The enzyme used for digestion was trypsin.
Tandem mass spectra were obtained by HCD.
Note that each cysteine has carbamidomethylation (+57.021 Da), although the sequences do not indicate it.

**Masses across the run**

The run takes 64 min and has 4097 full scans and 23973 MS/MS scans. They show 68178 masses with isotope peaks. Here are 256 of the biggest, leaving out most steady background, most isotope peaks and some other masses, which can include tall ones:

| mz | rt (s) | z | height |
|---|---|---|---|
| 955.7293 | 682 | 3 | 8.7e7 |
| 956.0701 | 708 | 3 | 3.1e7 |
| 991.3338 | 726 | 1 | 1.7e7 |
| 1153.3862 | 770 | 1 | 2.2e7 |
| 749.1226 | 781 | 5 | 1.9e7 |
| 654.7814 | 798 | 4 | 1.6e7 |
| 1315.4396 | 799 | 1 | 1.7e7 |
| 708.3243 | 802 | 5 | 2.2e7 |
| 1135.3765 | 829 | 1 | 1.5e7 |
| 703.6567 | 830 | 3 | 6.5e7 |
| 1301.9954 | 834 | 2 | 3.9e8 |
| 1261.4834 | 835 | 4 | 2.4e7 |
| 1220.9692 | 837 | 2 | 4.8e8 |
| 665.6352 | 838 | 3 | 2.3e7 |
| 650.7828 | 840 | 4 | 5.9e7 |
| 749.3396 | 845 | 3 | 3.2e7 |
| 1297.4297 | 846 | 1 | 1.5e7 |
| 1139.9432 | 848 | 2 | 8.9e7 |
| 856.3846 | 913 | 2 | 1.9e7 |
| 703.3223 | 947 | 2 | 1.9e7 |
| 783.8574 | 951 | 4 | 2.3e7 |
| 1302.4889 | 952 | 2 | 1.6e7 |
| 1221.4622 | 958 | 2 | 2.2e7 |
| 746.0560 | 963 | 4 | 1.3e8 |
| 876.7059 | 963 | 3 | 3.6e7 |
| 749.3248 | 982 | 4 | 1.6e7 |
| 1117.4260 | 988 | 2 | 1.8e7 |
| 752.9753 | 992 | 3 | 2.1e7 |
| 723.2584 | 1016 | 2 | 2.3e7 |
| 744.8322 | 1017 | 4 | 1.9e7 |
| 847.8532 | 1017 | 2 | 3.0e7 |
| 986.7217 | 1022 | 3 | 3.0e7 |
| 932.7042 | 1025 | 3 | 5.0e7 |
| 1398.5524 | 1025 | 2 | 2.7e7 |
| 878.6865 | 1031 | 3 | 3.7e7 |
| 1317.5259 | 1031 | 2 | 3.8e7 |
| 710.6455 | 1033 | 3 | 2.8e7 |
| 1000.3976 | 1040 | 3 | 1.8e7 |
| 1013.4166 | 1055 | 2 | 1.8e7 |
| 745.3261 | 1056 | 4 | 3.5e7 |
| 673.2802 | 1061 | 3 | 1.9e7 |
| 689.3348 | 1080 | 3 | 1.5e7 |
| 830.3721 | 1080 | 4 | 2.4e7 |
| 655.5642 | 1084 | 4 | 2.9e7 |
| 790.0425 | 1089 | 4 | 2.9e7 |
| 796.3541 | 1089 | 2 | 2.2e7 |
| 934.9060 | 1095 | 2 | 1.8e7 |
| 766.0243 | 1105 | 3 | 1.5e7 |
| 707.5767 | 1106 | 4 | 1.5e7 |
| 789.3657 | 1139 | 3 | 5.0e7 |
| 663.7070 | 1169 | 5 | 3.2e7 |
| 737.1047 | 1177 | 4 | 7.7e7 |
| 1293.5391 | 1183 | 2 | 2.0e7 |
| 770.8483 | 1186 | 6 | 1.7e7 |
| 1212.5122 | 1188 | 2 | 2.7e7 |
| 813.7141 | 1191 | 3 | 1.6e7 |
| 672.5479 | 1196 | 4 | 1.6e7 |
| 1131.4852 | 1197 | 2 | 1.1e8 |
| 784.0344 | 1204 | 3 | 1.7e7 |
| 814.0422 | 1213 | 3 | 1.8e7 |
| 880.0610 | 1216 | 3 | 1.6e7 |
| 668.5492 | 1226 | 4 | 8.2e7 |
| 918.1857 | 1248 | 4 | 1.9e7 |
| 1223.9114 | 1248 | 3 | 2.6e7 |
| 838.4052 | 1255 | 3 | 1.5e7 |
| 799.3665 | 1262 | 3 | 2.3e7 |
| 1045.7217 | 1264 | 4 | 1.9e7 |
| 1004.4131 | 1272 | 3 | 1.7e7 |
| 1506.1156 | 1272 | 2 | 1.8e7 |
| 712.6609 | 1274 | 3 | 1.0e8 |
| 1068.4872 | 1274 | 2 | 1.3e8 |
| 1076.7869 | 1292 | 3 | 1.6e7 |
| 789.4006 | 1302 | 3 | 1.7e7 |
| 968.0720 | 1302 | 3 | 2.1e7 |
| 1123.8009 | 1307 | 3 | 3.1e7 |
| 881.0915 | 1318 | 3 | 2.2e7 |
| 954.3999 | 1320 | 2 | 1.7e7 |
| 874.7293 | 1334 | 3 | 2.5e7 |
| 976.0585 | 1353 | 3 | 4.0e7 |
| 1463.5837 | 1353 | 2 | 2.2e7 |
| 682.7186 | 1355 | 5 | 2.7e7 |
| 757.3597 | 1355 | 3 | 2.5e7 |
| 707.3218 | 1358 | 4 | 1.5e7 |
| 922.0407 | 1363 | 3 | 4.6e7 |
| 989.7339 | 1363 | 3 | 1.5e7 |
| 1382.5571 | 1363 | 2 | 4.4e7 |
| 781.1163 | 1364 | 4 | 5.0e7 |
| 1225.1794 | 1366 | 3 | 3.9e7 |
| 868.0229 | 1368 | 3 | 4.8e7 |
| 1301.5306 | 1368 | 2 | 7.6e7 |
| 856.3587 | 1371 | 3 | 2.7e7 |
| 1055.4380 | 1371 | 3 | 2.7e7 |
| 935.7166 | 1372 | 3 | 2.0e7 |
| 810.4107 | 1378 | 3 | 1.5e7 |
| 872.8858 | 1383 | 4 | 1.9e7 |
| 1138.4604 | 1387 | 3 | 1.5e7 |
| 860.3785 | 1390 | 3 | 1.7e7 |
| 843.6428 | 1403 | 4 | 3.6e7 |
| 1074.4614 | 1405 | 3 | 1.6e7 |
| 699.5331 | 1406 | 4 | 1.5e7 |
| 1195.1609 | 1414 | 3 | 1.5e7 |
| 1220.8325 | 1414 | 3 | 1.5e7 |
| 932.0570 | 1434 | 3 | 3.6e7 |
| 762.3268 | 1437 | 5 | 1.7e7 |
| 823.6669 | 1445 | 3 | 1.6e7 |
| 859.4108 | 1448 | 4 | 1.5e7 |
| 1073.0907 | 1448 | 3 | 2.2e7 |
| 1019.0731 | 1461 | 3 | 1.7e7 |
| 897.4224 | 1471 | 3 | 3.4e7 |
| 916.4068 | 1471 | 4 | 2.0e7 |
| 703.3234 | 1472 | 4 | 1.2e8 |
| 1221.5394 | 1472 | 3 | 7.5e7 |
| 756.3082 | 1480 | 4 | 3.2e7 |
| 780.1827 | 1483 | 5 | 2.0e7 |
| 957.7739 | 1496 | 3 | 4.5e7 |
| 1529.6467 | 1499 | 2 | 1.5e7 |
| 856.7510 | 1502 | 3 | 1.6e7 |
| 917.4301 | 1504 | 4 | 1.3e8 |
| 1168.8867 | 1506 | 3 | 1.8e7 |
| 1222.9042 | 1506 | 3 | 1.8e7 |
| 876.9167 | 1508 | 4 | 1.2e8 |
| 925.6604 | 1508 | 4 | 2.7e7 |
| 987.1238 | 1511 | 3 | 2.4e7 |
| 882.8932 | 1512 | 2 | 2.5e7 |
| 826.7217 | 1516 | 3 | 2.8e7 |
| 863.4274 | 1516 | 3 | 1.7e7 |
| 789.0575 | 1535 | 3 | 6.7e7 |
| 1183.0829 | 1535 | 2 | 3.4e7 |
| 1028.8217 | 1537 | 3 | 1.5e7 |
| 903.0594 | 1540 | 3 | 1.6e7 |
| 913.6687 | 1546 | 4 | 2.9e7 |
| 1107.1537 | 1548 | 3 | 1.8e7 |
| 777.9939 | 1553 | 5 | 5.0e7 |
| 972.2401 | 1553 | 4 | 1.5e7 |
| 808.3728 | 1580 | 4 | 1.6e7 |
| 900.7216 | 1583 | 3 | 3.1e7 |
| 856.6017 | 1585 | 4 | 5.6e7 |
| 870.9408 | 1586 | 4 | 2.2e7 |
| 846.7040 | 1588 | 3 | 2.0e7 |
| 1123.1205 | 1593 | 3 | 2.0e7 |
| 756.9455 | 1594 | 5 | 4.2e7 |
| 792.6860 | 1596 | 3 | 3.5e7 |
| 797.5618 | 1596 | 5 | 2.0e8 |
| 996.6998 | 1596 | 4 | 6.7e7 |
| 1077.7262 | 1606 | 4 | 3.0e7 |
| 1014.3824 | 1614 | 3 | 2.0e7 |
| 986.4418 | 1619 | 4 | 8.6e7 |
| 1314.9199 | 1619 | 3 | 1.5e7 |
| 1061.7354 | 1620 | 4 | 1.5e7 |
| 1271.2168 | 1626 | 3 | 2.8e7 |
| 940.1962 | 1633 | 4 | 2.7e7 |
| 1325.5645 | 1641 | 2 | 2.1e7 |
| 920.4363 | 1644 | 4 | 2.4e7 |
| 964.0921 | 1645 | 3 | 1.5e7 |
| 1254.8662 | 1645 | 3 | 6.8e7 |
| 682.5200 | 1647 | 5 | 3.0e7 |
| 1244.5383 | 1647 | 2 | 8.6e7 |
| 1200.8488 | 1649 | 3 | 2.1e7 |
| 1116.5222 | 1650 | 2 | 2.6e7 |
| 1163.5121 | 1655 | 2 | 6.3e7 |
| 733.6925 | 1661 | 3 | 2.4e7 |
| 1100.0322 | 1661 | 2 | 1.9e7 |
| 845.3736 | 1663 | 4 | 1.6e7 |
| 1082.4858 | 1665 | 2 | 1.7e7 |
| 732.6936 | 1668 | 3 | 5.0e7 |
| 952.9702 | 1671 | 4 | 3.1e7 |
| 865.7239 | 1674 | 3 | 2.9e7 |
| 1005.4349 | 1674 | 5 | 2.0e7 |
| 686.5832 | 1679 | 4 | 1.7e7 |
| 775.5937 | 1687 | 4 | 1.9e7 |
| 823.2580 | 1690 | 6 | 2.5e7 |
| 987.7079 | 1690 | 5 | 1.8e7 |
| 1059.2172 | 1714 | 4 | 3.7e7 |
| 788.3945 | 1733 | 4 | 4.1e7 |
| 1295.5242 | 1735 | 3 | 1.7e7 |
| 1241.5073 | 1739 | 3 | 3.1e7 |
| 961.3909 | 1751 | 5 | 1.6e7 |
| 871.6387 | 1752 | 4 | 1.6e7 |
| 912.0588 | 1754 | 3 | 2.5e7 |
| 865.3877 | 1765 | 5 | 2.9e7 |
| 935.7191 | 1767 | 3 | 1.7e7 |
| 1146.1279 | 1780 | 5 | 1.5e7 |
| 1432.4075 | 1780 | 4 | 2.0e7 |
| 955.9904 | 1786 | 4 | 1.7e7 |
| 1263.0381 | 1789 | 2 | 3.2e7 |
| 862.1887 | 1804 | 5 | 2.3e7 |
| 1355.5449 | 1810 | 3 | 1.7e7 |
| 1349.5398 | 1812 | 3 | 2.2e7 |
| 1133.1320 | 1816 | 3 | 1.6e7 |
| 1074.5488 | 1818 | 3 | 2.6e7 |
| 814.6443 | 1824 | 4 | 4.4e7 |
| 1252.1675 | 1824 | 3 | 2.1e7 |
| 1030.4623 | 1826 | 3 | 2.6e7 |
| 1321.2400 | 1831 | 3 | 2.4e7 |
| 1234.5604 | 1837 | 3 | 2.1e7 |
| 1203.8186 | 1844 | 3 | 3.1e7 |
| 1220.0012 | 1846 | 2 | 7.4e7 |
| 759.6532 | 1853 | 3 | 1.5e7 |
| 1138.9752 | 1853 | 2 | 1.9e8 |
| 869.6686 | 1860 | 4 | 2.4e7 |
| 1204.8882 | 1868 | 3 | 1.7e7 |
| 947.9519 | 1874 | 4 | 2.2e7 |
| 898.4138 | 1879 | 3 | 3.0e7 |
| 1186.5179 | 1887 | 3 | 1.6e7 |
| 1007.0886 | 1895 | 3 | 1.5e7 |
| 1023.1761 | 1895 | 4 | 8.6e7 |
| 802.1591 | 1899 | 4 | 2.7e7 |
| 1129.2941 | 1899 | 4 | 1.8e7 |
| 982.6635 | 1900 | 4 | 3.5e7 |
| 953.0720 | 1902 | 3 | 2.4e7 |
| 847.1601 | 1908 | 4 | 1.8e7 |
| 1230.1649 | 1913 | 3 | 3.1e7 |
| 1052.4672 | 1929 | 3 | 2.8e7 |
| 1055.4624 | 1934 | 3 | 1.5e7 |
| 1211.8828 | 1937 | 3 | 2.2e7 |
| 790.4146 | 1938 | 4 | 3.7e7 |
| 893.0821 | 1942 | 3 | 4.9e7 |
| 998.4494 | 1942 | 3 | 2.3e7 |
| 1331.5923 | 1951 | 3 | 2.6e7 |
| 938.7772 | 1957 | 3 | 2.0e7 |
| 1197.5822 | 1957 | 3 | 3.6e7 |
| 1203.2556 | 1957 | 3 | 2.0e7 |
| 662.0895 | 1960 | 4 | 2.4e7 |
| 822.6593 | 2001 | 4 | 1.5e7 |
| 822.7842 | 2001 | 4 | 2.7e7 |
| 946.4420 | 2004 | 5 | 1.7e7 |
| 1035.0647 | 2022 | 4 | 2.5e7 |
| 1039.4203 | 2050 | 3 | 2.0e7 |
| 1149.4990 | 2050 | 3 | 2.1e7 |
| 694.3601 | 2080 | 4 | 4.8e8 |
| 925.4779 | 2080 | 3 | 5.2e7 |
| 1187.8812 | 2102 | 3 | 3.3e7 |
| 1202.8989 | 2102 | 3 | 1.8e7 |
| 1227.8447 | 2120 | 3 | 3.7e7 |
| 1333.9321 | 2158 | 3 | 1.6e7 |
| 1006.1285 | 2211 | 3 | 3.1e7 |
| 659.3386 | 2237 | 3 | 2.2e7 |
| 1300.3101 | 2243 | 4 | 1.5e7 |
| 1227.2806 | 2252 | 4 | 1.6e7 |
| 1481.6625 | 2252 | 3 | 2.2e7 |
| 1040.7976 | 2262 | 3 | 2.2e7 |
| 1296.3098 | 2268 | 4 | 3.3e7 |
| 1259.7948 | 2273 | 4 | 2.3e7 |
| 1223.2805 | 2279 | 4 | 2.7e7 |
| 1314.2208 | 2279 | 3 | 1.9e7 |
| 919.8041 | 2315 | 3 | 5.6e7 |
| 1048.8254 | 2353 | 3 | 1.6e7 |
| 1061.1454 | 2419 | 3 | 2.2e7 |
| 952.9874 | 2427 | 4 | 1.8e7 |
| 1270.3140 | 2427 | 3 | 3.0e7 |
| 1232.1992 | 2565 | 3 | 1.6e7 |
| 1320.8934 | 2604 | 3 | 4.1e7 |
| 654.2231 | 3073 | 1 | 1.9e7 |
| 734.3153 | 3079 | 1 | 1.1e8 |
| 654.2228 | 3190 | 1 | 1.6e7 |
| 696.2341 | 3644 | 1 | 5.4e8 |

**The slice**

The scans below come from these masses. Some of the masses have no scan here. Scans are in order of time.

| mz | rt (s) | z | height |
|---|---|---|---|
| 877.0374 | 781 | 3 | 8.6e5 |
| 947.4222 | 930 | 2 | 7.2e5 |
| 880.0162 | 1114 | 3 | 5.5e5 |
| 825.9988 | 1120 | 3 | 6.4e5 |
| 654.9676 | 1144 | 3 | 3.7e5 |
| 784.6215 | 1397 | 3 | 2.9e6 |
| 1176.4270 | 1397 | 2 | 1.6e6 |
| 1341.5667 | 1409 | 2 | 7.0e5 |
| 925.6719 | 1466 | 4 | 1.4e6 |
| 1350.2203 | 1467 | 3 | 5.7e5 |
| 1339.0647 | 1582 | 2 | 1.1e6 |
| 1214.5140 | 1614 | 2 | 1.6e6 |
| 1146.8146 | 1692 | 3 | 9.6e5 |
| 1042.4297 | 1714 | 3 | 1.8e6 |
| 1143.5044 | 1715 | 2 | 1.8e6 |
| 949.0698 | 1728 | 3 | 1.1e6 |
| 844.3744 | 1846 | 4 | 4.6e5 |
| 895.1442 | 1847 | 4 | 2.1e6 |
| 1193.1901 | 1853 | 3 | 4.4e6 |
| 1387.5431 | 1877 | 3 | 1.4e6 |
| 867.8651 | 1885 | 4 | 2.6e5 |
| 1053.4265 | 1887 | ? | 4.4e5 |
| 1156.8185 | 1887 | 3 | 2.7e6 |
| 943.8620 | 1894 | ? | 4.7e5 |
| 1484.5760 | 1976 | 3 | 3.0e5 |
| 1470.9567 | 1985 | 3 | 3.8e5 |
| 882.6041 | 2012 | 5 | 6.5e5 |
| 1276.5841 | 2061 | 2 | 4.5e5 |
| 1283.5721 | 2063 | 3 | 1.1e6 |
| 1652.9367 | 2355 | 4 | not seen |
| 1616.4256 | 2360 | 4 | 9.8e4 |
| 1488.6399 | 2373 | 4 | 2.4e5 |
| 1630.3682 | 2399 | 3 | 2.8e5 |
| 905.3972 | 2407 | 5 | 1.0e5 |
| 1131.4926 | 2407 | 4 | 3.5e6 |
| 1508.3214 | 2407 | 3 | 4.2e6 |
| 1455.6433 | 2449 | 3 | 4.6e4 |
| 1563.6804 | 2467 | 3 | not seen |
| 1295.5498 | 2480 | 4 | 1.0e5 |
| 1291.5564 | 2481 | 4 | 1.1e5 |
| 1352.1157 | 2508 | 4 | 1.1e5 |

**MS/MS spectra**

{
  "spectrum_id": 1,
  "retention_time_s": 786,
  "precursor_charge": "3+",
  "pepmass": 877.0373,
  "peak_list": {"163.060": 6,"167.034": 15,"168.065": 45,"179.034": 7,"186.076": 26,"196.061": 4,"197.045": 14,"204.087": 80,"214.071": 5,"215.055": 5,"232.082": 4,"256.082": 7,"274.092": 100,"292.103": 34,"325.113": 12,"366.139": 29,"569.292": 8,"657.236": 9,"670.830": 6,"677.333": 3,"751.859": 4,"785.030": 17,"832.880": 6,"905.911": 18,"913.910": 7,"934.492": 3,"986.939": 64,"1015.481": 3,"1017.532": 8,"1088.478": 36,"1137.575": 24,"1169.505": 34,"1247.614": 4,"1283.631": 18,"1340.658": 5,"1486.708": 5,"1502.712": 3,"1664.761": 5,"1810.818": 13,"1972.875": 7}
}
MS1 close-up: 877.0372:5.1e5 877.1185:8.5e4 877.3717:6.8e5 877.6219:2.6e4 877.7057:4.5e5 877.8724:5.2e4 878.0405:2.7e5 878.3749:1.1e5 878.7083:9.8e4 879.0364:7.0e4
Putative peptide: no confident match

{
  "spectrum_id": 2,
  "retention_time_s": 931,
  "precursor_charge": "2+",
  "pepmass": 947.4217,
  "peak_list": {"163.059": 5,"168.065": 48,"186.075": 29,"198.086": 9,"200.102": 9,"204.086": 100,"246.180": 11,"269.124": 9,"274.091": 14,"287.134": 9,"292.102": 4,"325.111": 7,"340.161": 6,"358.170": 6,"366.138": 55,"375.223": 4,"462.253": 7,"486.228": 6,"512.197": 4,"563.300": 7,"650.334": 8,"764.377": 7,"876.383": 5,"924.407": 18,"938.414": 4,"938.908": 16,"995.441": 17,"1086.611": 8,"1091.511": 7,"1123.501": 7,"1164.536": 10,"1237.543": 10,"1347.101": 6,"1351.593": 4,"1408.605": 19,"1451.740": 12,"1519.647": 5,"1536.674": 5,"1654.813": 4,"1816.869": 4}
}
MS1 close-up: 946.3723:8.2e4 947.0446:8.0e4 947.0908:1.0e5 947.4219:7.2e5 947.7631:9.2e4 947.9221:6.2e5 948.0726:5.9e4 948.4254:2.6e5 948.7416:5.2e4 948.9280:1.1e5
Putative peptide: AAGSAQGNNQACNSTSEVK - 99%
Peak annotations: 200.102 b3+, 246.180 y2+, 269.124 b4-H2O+, 287.134 b4+, 340.161 b5-H2O+, 358.170 b5+, 375.223 y3+, 462.253 y4+, 486.228 b6+, 563.300 y5+, 650.334 y6+, 764.377 y7+, 876.383 y17++, 924.407 y8+, 938.414 precursor-H2O++, 938.908 precursor-NH3++, 995.441 y9+, 1123.501 y10+, 1237.543 y11+, 1351.593 y12+, 1408.605 y13+, 1536.674 y14+

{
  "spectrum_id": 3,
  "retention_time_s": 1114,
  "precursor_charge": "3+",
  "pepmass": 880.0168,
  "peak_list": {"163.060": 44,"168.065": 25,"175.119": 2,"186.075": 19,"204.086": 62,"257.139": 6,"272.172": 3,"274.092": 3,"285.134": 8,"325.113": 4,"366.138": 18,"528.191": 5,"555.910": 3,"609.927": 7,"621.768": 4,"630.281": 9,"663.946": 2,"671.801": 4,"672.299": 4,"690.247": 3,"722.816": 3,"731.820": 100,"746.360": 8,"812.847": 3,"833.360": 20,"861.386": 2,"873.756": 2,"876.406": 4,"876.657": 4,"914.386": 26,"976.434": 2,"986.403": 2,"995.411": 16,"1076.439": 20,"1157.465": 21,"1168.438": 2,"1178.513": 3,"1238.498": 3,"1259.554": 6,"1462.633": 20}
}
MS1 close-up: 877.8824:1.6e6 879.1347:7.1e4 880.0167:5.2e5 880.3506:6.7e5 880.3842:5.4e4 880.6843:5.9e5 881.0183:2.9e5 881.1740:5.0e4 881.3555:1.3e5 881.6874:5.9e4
Putative peptide: HFN(HexNAc2Hex6)DSGACVPR - 90%
Peak annotations: 168.065 HexNAc-2H2O oxonium, 175.119 y1+, 186.075 HexNAc-H2O oxonium, 204.086 HexNAc oxonium, 257.139 a2+, 272.172 y2+, 285.134 b2+, 366.138 HexHexNAc oxonium, 528.191 Hex2HexNAc oxonium, 555.910 Y2+++, 609.927 Y3+++, 630.281 Y0++, 663.946 Y4+++, 731.820 Y1++, 746.360 y7+, 833.360 Y2++, 861.386 y8+, 914.386 Y3++, 995.411 Y4++, 1076.439 Y5++, 1259.554 Y0+, 1462.633 Y1+

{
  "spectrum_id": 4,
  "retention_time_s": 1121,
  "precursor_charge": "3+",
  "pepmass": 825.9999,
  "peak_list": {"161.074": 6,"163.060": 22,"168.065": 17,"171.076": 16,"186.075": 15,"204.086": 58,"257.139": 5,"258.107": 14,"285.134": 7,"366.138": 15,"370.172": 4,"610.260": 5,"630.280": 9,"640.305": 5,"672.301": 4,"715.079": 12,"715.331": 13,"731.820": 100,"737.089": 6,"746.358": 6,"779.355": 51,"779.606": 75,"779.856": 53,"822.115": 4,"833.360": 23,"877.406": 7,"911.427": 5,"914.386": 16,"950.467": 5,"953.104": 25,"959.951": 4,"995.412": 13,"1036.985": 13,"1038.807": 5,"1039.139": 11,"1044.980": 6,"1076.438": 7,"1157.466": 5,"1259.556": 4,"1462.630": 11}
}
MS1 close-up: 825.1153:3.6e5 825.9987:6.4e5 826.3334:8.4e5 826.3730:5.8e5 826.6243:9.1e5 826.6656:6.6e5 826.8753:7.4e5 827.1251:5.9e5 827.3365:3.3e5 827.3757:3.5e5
Putative peptide: HFN(HexNAc2Hex5)DSGACVPR - 90%
Peak annotations: 168.065 HexNAc-2H2O oxonium, 186.075 HexNAc-H2O oxonium, 204.086 HexNAc oxonium, 257.139 a2+, 285.134 b2+, 366.138 HexHexNAc oxonium, 630.280 Y0++, 731.820 Y1++, 746.358 y7+, 833.360 Y2++, 914.386 Y3++, 995.412 Y4++, 1076.438 Y5++, 1259.556 Y0+, 1462.630 Y1+

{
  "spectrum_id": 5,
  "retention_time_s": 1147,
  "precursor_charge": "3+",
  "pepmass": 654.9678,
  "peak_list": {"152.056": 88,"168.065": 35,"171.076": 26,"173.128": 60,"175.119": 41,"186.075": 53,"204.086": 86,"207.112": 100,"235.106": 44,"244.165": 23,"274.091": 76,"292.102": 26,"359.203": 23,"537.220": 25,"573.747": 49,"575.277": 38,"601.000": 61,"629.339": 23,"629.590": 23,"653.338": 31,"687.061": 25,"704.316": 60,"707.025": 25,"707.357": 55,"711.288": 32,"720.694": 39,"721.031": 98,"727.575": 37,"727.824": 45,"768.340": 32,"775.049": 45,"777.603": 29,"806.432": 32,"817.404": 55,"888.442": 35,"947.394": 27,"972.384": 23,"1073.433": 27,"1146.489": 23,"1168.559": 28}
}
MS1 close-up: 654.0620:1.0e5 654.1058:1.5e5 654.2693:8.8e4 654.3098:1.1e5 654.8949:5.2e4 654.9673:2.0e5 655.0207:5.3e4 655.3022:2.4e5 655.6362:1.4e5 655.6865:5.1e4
Putative peptide: KEENSTEEQALEDQNAK - 90%
Peak annotations: 573.747 b10++, 575.277 y5+, 704.316 y6+, 817.404 y7+, 888.442 y8+, 947.394 b8+, 1146.489 b10+

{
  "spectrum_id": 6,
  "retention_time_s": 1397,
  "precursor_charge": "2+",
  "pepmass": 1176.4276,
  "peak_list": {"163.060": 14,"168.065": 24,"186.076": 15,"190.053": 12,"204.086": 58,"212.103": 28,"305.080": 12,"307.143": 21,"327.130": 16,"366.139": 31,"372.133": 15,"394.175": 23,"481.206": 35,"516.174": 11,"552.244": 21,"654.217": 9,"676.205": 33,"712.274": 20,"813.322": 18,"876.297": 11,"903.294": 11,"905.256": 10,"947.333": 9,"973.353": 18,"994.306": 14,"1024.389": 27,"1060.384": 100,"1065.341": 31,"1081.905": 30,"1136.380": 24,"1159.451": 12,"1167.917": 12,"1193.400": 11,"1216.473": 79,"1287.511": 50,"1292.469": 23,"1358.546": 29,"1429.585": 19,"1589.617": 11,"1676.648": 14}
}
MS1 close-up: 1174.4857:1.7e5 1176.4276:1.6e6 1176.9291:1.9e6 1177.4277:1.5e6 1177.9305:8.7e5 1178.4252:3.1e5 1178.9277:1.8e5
Putative peptide: (ac)-M(ox)DPNCSCAAAGVSCTCASSCK - 99%
Peak annotations: 190.053 b1+, 212.103 internal PN, 305.080 b2+, 307.143 y2+, 327.130 internal DPN, 372.133 internal PNC, 394.175 y3+, 481.206 y4+, 516.174 b4+, 552.244 y5+, 676.205 b5+, 712.274 y6+, 813.322 y7+, 905.256 b7-H2O+, 973.353 y8+, 994.306 b8+, 1024.389 y19++, 1060.384 y9+, 1065.341 b9+, 1081.905 y20++, 1136.380 b10+, 1159.451 y10+, 1167.917 precursor-NH3++, 1193.400 b11+, 1216.473 y11+, 1287.511 y12+, 1292.469 b12+, 1358.546 y13+, 1429.585 y14+, 1589.617 y15+, 1676.648 y16+

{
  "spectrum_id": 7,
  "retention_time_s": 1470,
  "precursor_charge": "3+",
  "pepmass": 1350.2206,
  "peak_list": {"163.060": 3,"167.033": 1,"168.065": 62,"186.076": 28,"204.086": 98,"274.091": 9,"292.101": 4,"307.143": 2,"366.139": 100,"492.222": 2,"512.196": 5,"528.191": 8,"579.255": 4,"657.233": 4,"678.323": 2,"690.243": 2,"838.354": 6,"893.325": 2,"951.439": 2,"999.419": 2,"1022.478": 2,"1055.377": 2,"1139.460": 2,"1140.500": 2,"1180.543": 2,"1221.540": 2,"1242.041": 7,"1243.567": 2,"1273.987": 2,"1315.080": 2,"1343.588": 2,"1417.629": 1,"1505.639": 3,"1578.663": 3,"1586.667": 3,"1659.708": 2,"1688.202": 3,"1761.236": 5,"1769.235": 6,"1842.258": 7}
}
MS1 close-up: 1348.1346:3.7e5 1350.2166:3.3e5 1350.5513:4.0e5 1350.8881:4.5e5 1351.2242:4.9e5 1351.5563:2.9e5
Putative peptide: VIDGTPCDQNGTAICVSGQCK plus an N-glycan near 1769 Da; its composition is open - 90%
Peak annotations: 168.065 HexNAc-2H2O oxonium, 186.076 HexNAc-H2O oxonium, 204.086 HexNAc oxonium, 307.143 y2+, 366.139 HexHexNAc oxonium, 492.222 y4+, 512.196 HexHexNAcFuc oxonium, 528.191 Hex2HexNAc oxonium, 579.255 y5+, 678.323 y6+, 838.354 y7+, 951.439 y8+, 1022.478 y9+, 1140.500 Y0++, 1180.543 y11+, 1242.041 Y1++, 1315.080 Y1+Fuc++, 1343.588 Y2++, 1505.639 Y4++, 1586.667 Y5++

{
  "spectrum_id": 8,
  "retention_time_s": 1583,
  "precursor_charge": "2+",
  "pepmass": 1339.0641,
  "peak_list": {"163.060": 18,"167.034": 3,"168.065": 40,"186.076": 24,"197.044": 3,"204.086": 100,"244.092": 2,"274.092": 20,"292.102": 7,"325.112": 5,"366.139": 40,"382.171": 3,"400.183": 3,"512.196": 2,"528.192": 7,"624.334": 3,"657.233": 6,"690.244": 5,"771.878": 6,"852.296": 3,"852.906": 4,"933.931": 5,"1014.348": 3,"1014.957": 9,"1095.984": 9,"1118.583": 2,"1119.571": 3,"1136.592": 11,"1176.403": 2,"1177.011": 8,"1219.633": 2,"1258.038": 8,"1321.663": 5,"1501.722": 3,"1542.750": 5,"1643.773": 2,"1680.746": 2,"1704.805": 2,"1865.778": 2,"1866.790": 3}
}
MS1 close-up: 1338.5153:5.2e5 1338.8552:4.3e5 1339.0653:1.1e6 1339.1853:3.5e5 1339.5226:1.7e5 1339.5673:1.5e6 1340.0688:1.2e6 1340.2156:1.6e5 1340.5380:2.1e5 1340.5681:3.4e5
Putative peptide: ENVGIYNLSK, glycosylated (about 1541 Da of glycan, composition uncertain) - 90%
Peak annotations: 168.065 HexNAc-2H2O oxonium, 186.076 HexNAc-H2O oxonium, 204.086 HexNAc oxonium, 244.092 b2+, 366.139 HexHexNAc oxonium, 382.171 b4-H2O+, 400.183 b4+, 528.192 Hex2HexNAc oxonium, 624.334 y5+, 771.878 Y2++, 852.906 Y3++, 933.931 Y4++, 1014.957 Y5++, 1136.592 Y0+, 1542.750 Y2+, 1704.805 Y3+

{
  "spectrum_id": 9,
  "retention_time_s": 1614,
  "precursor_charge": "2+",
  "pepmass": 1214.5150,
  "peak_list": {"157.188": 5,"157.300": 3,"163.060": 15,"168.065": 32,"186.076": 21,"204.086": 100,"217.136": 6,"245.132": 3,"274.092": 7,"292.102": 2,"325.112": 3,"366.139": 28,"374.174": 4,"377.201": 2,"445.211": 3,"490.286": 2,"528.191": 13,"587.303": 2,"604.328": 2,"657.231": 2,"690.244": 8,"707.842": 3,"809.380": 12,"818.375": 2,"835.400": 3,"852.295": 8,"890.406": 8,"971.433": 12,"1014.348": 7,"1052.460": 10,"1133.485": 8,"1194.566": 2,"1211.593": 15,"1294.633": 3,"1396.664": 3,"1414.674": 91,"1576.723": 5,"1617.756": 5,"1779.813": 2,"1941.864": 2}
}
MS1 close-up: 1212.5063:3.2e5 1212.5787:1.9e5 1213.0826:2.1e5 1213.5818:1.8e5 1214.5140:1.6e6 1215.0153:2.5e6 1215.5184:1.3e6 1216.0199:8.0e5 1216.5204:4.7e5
Putative peptide: MLEAYNLTEK carrying about 1216 Da of N-glycan of unsettled composition - 90%
Peak annotations: 168.065 HexNAc-2H2O oxonium, 186.076 HexNAc-H2O oxonium, 204.086 HexNAc oxonium, 217.136 a2+, 245.132 b2+, 366.139 HexHexNAc oxonium, 374.174 b3+, 377.201 y3+, 445.211 b4+, 490.286 y4+, 528.191 Hex2HexNAc oxonium, 587.303 y5-NH3+, 604.328 y5+, 707.842 Y1++, 809.380 Y2++, 818.375 b7-NH3+, 835.400 b7+, 890.406 Y3++, 971.433 Y4++, 1052.460 Y5++, 1211.593 Y0+, 1414.674 Y1+, 1617.756 Y2+, 1779.813 Y3+, 1941.864 Y4+

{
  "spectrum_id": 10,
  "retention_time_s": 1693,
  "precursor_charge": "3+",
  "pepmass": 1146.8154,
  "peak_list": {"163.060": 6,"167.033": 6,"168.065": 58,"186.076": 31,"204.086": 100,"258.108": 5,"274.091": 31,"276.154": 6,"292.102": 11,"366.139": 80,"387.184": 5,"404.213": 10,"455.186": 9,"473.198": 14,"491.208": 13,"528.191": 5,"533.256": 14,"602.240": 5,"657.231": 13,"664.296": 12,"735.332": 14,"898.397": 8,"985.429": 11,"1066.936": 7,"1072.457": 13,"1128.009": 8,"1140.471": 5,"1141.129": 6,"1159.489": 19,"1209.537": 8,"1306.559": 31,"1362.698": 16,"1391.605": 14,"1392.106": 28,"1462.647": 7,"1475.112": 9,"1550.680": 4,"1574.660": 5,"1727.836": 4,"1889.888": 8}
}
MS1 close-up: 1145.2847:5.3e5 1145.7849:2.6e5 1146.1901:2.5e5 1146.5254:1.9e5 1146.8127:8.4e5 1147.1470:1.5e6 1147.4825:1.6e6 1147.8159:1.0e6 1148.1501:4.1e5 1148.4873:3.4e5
Putative peptide: TSGSGTPSGSSADSSTSSSSSSSGVFSSSYAMEQEK - 90%
Peak annotations: 276.154 y2+, 387.184 y3-NH3+, 404.213 y3+, 473.198 b6-H2O+, 491.208 b6+, 533.256 y4+, 664.296 y5+, 735.332 y6+, 898.397 y7+, 985.429 y8+, 1072.457 y9+, 1141.129 precursor-NH3+++, 1159.489 y10+, 1306.559 y11+, 1462.647 y13+

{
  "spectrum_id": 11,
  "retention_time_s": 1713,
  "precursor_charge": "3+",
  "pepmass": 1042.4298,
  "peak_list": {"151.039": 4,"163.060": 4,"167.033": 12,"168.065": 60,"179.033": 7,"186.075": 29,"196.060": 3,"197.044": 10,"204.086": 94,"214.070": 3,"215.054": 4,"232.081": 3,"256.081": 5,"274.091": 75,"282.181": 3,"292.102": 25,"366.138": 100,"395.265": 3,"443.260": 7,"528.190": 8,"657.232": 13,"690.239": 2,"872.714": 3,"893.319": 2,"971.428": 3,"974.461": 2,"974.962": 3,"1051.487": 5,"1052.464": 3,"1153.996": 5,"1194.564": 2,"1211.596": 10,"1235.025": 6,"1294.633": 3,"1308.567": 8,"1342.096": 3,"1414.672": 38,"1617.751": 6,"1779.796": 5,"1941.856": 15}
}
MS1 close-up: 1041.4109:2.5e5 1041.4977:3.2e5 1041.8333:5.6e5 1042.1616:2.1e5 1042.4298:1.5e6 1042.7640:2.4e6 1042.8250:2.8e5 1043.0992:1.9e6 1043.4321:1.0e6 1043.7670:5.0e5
Putative peptide: unidentified

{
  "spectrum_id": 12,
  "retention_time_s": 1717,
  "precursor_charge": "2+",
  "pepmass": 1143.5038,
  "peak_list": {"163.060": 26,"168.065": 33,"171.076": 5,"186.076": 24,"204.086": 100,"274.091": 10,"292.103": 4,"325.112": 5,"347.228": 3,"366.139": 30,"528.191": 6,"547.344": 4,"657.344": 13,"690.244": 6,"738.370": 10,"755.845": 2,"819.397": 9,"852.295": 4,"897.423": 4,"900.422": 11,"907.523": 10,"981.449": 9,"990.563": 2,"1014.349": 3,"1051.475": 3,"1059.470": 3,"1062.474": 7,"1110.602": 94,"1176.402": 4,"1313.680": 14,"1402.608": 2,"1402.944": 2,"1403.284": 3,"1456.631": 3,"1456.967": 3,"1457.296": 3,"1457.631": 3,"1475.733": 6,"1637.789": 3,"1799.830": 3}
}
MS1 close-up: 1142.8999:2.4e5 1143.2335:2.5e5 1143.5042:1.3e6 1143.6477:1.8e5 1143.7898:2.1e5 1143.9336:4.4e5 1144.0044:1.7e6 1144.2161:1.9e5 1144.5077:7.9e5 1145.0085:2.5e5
Putative peptide: FNVSLTVK carrying about 1378 Da of N-glycan of unsettled composition - 90%
Peak annotations: 168.065 HexNAc-2H2O oxonium, 186.076 HexNAc-H2O oxonium, 204.086 HexNAc oxonium, 347.228 y3+, 366.139 HexHexNAc oxonium, 528.191 Hex2HexNAc oxonium, 547.344 y5+, 657.344 Y2++, 738.370 Y3++, 819.397 Y4++, 900.422 Y5++, 907.523 Y0+, 1110.602 Y1+, 1313.680 Y2+, 1475.733 Y3+, 1637.789 Y4+, 1799.830 Y5+

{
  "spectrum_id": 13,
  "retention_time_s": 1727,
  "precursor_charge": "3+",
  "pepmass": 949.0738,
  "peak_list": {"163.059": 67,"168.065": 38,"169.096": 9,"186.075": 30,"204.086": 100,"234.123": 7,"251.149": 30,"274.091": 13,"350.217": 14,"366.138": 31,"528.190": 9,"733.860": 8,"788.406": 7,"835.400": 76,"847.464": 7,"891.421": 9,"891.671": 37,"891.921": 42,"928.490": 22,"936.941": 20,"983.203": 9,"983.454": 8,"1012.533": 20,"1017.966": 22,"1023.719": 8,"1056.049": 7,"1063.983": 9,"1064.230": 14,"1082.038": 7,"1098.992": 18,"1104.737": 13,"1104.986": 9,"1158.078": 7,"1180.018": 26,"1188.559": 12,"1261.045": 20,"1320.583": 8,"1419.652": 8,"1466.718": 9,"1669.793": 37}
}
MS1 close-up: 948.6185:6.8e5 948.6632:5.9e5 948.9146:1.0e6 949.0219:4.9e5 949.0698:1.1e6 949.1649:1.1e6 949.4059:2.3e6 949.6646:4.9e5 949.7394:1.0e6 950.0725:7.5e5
Putative peptide: unknown

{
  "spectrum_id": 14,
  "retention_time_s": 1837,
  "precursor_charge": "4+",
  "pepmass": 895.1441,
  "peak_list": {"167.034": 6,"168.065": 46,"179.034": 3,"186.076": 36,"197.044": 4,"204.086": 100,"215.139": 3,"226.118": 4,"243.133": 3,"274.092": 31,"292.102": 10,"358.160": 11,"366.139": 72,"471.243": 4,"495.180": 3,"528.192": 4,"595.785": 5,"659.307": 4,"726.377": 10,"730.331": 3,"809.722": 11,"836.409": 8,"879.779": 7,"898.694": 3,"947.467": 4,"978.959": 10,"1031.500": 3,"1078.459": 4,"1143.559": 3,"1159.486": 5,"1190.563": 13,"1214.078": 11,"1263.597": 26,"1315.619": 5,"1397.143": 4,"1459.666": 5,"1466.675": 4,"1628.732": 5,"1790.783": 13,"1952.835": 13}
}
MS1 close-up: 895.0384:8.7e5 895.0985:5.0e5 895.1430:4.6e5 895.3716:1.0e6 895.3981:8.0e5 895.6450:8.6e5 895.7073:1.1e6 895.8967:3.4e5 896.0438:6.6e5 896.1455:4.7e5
Putative peptide: unknown

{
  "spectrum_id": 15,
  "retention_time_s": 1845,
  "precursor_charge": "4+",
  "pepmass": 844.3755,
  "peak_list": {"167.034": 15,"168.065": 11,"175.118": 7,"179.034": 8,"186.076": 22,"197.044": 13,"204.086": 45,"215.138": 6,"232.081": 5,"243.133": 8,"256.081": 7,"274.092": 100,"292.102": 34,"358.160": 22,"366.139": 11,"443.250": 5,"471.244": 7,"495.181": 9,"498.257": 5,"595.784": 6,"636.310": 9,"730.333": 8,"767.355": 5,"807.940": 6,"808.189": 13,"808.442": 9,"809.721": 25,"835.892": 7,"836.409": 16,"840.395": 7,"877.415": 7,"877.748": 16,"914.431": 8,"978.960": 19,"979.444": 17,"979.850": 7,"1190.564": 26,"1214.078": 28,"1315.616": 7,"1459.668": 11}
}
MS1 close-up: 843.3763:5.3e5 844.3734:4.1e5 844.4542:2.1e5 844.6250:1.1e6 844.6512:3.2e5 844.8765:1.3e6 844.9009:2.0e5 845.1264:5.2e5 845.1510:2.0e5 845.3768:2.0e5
Putative peptide: none found

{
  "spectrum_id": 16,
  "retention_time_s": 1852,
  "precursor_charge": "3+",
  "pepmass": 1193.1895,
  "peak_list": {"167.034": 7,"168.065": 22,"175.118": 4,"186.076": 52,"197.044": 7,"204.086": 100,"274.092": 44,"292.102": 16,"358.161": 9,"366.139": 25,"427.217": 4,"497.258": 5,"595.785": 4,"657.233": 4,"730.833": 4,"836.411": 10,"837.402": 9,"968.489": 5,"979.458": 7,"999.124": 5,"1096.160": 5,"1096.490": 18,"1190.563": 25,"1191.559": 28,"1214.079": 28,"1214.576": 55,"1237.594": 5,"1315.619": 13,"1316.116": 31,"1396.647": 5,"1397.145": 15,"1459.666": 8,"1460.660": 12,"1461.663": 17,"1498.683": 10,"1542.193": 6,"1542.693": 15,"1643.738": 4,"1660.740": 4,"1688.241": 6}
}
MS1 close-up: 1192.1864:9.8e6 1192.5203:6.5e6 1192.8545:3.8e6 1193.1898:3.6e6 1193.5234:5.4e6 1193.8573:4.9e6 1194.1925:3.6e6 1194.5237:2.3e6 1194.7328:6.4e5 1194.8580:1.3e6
Putative peptide: unknown

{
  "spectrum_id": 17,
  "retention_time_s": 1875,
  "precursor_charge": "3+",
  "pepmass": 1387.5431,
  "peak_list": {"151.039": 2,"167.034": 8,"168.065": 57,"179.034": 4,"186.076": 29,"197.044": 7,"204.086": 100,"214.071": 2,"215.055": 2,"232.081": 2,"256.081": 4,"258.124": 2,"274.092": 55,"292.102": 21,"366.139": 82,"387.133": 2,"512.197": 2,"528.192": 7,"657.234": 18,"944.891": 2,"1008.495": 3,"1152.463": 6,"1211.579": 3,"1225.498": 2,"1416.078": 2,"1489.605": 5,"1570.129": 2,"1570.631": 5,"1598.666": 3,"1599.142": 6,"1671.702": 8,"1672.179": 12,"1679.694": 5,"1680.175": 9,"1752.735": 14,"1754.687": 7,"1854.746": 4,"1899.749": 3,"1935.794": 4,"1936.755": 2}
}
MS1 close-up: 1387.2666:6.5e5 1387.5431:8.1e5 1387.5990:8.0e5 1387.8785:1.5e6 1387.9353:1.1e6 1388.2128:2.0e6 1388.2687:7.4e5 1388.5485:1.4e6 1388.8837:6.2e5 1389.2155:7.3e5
Putative peptide: unassigned

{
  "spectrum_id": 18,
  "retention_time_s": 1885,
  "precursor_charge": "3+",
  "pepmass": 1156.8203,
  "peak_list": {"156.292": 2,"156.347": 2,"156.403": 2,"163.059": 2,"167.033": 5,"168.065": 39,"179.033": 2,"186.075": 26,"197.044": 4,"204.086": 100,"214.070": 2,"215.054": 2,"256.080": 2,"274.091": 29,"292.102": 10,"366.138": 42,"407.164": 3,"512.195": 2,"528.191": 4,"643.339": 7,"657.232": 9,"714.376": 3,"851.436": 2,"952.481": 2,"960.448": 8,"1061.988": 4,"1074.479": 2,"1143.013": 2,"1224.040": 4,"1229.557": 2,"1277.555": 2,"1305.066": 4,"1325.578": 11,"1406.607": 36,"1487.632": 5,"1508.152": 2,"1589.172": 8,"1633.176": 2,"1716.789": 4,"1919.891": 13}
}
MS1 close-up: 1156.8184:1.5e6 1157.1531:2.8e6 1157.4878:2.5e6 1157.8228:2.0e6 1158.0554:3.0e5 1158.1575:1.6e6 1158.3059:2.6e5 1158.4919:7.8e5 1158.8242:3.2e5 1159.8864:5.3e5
Putative peptide: SFMVNWTHAPGNVEK plus an N-glycan near 1752 Da; its composition is open - 90%
Peak annotations: 168.065 HexNAc-2H2O oxonium, 186.075 HexNAc-H2O oxonium, 204.086 HexNAc oxonium, 274.091 NeuAc-H2O oxonium, 292.102 NeuAc oxonium, 366.138 HexHexNAc oxonium, 528.191 Hex2HexNAc oxonium, 643.339 y6+, 657.232 HexHexNAcNeuAc oxonium, 714.376 y7+, 851.436 y8+, 952.481 y9+, 960.448 Y1++, 1061.988 Y2++, 1074.479 b9+, 1143.013 Y3++, 1224.040 Y4++, 1305.066 Y5++, 1325.578 b12-NH3+, 1919.891 Y1+

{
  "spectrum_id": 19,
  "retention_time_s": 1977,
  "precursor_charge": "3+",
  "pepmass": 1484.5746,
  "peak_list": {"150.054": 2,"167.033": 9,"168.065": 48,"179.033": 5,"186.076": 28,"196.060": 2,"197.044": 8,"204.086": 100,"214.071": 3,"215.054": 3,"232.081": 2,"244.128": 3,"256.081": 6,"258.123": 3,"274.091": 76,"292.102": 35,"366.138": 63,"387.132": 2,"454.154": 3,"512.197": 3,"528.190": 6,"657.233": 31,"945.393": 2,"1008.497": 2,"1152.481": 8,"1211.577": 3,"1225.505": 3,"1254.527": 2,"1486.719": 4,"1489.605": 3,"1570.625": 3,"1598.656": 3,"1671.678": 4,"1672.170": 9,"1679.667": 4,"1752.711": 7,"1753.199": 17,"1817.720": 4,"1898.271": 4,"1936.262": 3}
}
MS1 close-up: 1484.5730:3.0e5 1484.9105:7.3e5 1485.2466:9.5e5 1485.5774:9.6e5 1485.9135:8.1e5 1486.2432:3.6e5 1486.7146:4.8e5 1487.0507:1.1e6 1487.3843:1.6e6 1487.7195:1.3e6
Putative peptide: unidentified

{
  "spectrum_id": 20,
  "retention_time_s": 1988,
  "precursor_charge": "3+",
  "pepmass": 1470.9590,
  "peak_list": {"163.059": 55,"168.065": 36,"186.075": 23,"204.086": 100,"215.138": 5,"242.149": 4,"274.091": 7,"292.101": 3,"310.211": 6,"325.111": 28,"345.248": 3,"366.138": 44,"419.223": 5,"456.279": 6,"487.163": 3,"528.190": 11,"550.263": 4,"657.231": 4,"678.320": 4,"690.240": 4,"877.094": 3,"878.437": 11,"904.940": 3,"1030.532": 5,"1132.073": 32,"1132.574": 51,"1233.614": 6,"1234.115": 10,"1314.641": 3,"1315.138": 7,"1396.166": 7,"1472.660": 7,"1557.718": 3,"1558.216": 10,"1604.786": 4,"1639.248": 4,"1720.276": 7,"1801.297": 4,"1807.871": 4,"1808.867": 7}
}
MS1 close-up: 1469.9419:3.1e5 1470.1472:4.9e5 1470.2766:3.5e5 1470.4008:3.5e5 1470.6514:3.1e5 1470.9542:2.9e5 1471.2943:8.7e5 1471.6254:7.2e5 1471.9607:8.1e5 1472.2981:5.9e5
Putative peptide: LTLQPVDNSTISLQMGTNK, glycosylated (about 2351 Da of glycan, composition uncertain) - 90%
Peak annotations: 168.065 HexNAc-2H2O oxonium, 186.075 HexNAc-H2O oxonium, 204.086 HexNAc oxonium, 215.138 b2+, 242.149 internal LQ, 310.211 b3-H2O+, 366.138 HexHexNAc oxonium, 419.223 y4+, 456.279 b4+, 528.190 Hex2HexNAc oxonium, 550.263 y5+, 678.320 y6+, 878.437 y8+, 1030.532 Y0++, 1132.073 Y1++, 1132.574 Y1++ M+1, 1233.614 Y2++, 1234.115 Y2++ M+1, 1314.641 Y3++, 1315.138 Y3++ M+1, 1604.786 y15+

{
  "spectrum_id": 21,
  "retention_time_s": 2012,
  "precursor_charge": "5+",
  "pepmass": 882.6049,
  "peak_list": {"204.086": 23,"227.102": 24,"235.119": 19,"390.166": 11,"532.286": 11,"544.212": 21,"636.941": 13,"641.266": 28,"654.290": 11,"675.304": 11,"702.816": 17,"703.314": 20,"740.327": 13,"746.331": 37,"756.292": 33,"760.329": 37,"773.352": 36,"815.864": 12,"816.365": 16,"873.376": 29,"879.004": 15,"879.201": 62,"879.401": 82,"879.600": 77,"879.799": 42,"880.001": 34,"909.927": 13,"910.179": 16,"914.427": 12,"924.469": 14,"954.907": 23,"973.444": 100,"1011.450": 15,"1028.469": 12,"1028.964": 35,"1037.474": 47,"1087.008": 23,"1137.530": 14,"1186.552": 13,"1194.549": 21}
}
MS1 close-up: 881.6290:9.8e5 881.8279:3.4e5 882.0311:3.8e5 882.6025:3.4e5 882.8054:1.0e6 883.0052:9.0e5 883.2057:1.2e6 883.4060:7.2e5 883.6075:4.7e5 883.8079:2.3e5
Putative peptide: DPHYQDPHSTAVGNPEYLNTVQPTCVNSTFDSPAHWAQK - 90%
Peak annotations: 227.102 internal PE, 235.119 internal PH, 390.166 internal PEY, 532.286 y4+, 544.212 internal HYQD, 636.941 b17+++, 641.266 b5+, 703.314 b13++, 746.331 b20+++, 756.292 b6+, 760.329 b14++, 873.376 b16++, 879.004 precursor-H2O^5, 879.201 precursor-NH3^5, 879.401 precursor-NH3^5 M+1, 879.600 precursor-NH3^5 M+2, 879.799 precursor-NH3^5 M+3, 924.469 y8+, 954.907 b17++, 973.444 y17++, 1011.450 b18++, 1028.469 y18-H2O++, 1028.964 y18-NH3++, 1037.474 y18++, 1087.008 y19++, 1137.530 y20++, 1186.552 y10+, 1194.549 y21++

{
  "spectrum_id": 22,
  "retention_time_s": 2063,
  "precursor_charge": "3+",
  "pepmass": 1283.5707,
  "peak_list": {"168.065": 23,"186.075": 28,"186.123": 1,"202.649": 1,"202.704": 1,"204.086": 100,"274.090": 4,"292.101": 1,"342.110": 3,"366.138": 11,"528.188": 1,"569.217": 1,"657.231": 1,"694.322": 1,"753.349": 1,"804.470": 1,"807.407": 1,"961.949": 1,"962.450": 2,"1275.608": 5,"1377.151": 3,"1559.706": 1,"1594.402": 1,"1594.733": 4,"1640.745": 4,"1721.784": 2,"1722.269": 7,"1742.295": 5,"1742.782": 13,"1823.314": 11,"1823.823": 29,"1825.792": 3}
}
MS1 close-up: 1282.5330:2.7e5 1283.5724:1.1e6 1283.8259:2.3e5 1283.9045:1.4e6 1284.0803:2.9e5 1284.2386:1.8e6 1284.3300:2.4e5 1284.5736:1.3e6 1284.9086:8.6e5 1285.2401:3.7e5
Putative peptide: not identified

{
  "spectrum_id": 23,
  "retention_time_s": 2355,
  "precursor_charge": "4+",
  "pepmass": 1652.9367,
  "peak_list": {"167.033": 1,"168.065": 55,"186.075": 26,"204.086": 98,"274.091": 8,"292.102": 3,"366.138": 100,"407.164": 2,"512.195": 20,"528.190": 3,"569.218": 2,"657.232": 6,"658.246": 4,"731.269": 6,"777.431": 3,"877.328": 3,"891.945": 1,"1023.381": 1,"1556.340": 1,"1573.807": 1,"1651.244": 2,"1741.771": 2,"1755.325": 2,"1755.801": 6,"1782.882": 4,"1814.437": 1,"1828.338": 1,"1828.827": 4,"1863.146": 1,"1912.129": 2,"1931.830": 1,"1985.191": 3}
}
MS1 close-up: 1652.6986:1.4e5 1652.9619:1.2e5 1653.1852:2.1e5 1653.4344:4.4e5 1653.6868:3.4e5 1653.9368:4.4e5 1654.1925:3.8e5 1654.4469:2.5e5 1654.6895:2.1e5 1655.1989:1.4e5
Putative peptide: no confident match

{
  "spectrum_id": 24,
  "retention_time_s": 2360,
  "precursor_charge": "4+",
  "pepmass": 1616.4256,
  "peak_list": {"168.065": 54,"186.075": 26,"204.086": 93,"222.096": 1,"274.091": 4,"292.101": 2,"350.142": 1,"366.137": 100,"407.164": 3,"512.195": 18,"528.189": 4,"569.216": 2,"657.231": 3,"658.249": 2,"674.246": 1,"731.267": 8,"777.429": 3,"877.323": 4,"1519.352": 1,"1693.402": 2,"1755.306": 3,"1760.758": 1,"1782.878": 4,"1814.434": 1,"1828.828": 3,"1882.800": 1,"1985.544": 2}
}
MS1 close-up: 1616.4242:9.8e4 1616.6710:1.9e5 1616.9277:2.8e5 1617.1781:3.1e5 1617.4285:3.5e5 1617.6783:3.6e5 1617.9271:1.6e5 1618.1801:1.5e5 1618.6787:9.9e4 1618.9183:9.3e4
Putative peptide: unassigned

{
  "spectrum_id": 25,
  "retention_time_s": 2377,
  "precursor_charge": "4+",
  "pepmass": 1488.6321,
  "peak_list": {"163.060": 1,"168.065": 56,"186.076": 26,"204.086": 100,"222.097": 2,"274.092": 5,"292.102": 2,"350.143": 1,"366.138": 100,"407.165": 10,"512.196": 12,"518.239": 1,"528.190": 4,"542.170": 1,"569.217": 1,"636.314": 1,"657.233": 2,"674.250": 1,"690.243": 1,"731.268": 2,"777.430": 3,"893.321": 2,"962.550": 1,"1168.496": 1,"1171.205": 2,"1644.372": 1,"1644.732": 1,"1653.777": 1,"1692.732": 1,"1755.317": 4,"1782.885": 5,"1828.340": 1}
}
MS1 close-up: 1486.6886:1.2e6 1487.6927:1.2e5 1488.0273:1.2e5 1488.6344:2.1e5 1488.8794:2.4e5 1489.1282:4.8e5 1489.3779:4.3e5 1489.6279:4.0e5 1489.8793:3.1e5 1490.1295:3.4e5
Putative peptide: unidentified

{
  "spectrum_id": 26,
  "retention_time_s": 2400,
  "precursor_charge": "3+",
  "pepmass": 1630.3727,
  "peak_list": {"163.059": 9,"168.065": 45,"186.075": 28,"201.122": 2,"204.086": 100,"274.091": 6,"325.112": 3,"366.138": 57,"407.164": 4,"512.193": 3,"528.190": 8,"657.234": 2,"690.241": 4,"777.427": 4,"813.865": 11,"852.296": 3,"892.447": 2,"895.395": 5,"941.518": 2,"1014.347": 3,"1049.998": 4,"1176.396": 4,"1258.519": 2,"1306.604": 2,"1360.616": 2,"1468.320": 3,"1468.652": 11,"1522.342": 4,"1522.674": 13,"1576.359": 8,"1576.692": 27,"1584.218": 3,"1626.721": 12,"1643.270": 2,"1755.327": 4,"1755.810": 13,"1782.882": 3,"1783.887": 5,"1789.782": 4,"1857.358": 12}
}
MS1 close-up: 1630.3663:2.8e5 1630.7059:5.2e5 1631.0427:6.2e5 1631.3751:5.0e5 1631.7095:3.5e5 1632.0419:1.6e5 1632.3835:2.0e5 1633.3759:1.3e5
Putative peptide: not identified

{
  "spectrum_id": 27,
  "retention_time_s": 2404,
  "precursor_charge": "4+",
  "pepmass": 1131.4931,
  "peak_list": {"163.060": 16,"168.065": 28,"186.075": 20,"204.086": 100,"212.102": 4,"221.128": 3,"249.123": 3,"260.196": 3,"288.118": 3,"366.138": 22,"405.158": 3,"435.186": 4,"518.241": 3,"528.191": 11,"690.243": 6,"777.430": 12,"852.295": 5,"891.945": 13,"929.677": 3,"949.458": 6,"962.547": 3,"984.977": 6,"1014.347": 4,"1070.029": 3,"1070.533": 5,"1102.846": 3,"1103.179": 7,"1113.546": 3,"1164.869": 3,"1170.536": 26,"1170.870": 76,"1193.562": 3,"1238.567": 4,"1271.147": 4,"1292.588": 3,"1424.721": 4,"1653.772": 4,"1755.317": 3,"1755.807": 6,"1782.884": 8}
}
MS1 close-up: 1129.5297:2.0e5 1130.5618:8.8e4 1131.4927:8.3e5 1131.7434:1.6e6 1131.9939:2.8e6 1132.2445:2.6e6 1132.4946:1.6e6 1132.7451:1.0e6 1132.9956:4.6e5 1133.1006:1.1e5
Putative peptide: FTADMLQN(HexNAc2Hex5)CSGLADPNFGFEEGKPCFIIK - 90%
Peak annotations: 168.065 HexNAc-2H2O oxonium, 186.075 HexNAc-H2O oxonium, 204.086 HexNAc oxonium, 212.102 internal PN, 221.128 a2+, 249.123 b2+, 260.196 y2+, 288.118 internal TAD, 366.138 HexHexNAc oxonium, 405.158 internal PCF, 435.186 b4+, 518.241 internal PCFI, 528.191 Hex2HexNAc oxonium, 777.430 y6+, 891.945 y15++, 949.458 y16++, 962.547 y8+, 984.977 y17++, 1070.029 y19++, 1070.533 y19++ M+1, 1102.846 Y0+++, 1103.179 Y0+++ M+1, 1113.546 y20++, 1170.536 Y1+++, 1170.870 Y1+++ M+1, 1193.562 y21++, 1424.721 y12+, 1653.772 Y0++, 1782.884 y15+

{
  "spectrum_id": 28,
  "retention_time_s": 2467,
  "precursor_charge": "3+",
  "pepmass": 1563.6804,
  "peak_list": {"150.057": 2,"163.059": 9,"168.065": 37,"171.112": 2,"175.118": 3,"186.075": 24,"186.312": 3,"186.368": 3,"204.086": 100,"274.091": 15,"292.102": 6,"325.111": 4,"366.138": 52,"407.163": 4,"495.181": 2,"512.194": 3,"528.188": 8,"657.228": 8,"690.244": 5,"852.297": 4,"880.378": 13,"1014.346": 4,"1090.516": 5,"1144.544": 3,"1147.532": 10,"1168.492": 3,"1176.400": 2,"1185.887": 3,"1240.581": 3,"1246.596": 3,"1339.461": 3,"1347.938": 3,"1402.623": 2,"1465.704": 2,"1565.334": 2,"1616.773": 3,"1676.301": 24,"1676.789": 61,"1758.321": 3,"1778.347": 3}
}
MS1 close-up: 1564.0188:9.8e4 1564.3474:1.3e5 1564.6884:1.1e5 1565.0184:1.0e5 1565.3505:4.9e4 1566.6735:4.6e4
Putative peptide: unknown

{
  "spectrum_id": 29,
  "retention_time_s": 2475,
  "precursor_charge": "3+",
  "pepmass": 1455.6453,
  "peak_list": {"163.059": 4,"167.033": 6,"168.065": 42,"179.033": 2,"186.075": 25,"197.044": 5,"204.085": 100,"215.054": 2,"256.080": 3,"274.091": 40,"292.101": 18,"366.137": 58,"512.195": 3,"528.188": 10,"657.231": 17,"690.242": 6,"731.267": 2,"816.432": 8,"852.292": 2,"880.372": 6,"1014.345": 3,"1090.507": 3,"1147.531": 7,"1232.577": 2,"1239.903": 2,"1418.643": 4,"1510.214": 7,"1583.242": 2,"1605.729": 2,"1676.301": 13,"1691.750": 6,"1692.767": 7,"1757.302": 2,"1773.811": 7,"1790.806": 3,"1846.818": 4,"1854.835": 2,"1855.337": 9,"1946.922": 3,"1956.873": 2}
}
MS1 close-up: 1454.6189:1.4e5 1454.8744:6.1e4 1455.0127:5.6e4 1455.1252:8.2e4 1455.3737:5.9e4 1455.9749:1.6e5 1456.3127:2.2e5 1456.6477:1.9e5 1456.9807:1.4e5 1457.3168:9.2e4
Putative peptide: unidentified

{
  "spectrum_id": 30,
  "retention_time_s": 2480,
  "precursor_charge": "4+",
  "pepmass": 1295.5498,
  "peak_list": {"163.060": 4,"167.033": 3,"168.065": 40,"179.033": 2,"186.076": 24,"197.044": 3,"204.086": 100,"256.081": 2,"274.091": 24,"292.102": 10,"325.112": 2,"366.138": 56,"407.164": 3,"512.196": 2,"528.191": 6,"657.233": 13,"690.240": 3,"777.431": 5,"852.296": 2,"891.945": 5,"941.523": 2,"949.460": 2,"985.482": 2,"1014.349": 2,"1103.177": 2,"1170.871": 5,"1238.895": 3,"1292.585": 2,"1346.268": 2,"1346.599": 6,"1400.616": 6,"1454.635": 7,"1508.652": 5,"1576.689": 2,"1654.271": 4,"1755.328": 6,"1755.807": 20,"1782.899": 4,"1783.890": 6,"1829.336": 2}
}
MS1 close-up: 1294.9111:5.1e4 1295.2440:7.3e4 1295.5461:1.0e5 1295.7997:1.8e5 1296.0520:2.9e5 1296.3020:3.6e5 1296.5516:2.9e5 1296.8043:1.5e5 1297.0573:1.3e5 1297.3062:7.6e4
Putative peptide: no confident match

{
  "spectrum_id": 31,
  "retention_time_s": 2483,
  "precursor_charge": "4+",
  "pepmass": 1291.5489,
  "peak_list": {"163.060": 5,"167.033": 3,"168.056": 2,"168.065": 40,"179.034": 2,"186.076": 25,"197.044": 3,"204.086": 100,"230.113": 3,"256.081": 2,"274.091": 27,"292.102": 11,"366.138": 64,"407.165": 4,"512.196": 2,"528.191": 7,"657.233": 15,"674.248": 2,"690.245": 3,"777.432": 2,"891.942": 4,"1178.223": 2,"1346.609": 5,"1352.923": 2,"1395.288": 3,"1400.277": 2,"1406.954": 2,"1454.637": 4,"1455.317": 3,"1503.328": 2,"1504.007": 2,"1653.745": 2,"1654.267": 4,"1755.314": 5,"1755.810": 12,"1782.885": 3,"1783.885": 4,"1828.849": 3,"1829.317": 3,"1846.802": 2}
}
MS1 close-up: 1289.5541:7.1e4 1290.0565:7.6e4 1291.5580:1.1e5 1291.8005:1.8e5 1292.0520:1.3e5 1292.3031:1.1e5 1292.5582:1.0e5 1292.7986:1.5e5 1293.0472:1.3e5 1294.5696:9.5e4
Putative peptide: unidentified

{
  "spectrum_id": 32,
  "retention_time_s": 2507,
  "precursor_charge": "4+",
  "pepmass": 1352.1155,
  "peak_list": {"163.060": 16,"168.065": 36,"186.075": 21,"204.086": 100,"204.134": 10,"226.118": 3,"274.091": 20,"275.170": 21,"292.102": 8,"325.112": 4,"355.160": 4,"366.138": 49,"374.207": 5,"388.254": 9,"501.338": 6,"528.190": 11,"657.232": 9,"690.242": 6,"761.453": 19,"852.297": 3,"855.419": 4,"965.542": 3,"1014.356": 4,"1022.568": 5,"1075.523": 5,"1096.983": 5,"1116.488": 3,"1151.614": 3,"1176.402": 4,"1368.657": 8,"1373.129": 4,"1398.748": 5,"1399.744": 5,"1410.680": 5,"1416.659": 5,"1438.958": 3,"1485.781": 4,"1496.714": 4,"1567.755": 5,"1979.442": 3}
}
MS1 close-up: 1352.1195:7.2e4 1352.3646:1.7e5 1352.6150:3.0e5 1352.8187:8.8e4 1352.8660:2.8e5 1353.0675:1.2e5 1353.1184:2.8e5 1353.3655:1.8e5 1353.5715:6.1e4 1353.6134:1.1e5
Putative peptide: unassigned

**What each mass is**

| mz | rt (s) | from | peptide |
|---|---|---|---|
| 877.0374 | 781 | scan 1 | no label |
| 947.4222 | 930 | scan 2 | AAGSAQGNNQACNSTSEVK |
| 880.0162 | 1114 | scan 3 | HFN(HexNAc2Hex6)DSGACVPR |
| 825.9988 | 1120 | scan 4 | HFN(HexNAc2Hex5)DSGACVPR |
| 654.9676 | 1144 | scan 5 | KEENSTEEQALEDQNAK |
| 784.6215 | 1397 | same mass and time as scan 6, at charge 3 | (ac)-M(ox)DPNCSCAAAGVSCTCASSCK |
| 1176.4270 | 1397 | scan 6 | (ac)-M(ox)DPNCSCAAAGVSCTCASSCK |
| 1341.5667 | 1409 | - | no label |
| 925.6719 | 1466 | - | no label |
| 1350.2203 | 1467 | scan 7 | VIDGTPCDQNGTAICVSGQCK carrying about 1769 Da of N-glycan of unsettled composition |
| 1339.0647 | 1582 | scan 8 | ENVGIYNLSK carrying about 1541 Da of N-glycan of unsettled composition |
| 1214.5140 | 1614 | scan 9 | MLEAYNLTEK plus an N-glycan near 1216 Da; its composition is open |
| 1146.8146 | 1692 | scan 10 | TSGSGTPSGSSADSSTSSSSSSSGVFSSSYAMEQEK |
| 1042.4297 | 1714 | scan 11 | no label |
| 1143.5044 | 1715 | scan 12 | FNVSLTVK carrying about 1378 Da of N-glycan of unsettled composition |
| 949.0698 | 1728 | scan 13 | no label |
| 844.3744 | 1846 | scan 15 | no label |
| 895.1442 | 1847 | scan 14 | no label |
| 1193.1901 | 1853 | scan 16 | no label |
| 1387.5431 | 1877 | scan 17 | no label |
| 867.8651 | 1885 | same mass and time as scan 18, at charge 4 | SFMVNWTHAPGNVEK carrying about 1752 Da of N-glycan of unsettled composition |
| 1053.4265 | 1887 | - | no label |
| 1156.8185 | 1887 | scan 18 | SFMVNWTHAPGNVEK with an N-glycan of about 1752 Da, composition not settled |
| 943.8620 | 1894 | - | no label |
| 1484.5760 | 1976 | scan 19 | no label |
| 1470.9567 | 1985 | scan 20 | LTLQPVDNSTISLQMGTNK, glycosylated (about 2351 Da of glycan, composition uncertain) |
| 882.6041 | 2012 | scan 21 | DPHYQDPHSTAVGNPEYLNTVQPTCVNSTFDSPAHWAQK |
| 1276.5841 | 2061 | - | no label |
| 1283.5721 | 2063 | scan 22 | no label |
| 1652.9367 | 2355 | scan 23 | no label |
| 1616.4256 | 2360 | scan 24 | no label |
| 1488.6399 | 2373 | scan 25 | no label |
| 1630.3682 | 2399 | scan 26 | no label |
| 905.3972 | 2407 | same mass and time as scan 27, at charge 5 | FTADMLQN(HexNAc2Hex5)CSGLADPNFGFEEGKPCFIIK |
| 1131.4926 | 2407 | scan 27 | FTADMLQN(HexNAc2Hex5)CSGLADPNFGFEEGKPCFIIK |
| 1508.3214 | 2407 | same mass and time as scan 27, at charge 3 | FTADMLQN(HexNAc2Hex5)CSGLADPNFGFEEGKPCFIIK |
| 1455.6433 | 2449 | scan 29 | no label |
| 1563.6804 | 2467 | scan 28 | no label |
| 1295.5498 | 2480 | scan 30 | no label |
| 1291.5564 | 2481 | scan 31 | no label |
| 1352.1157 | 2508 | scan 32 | no label |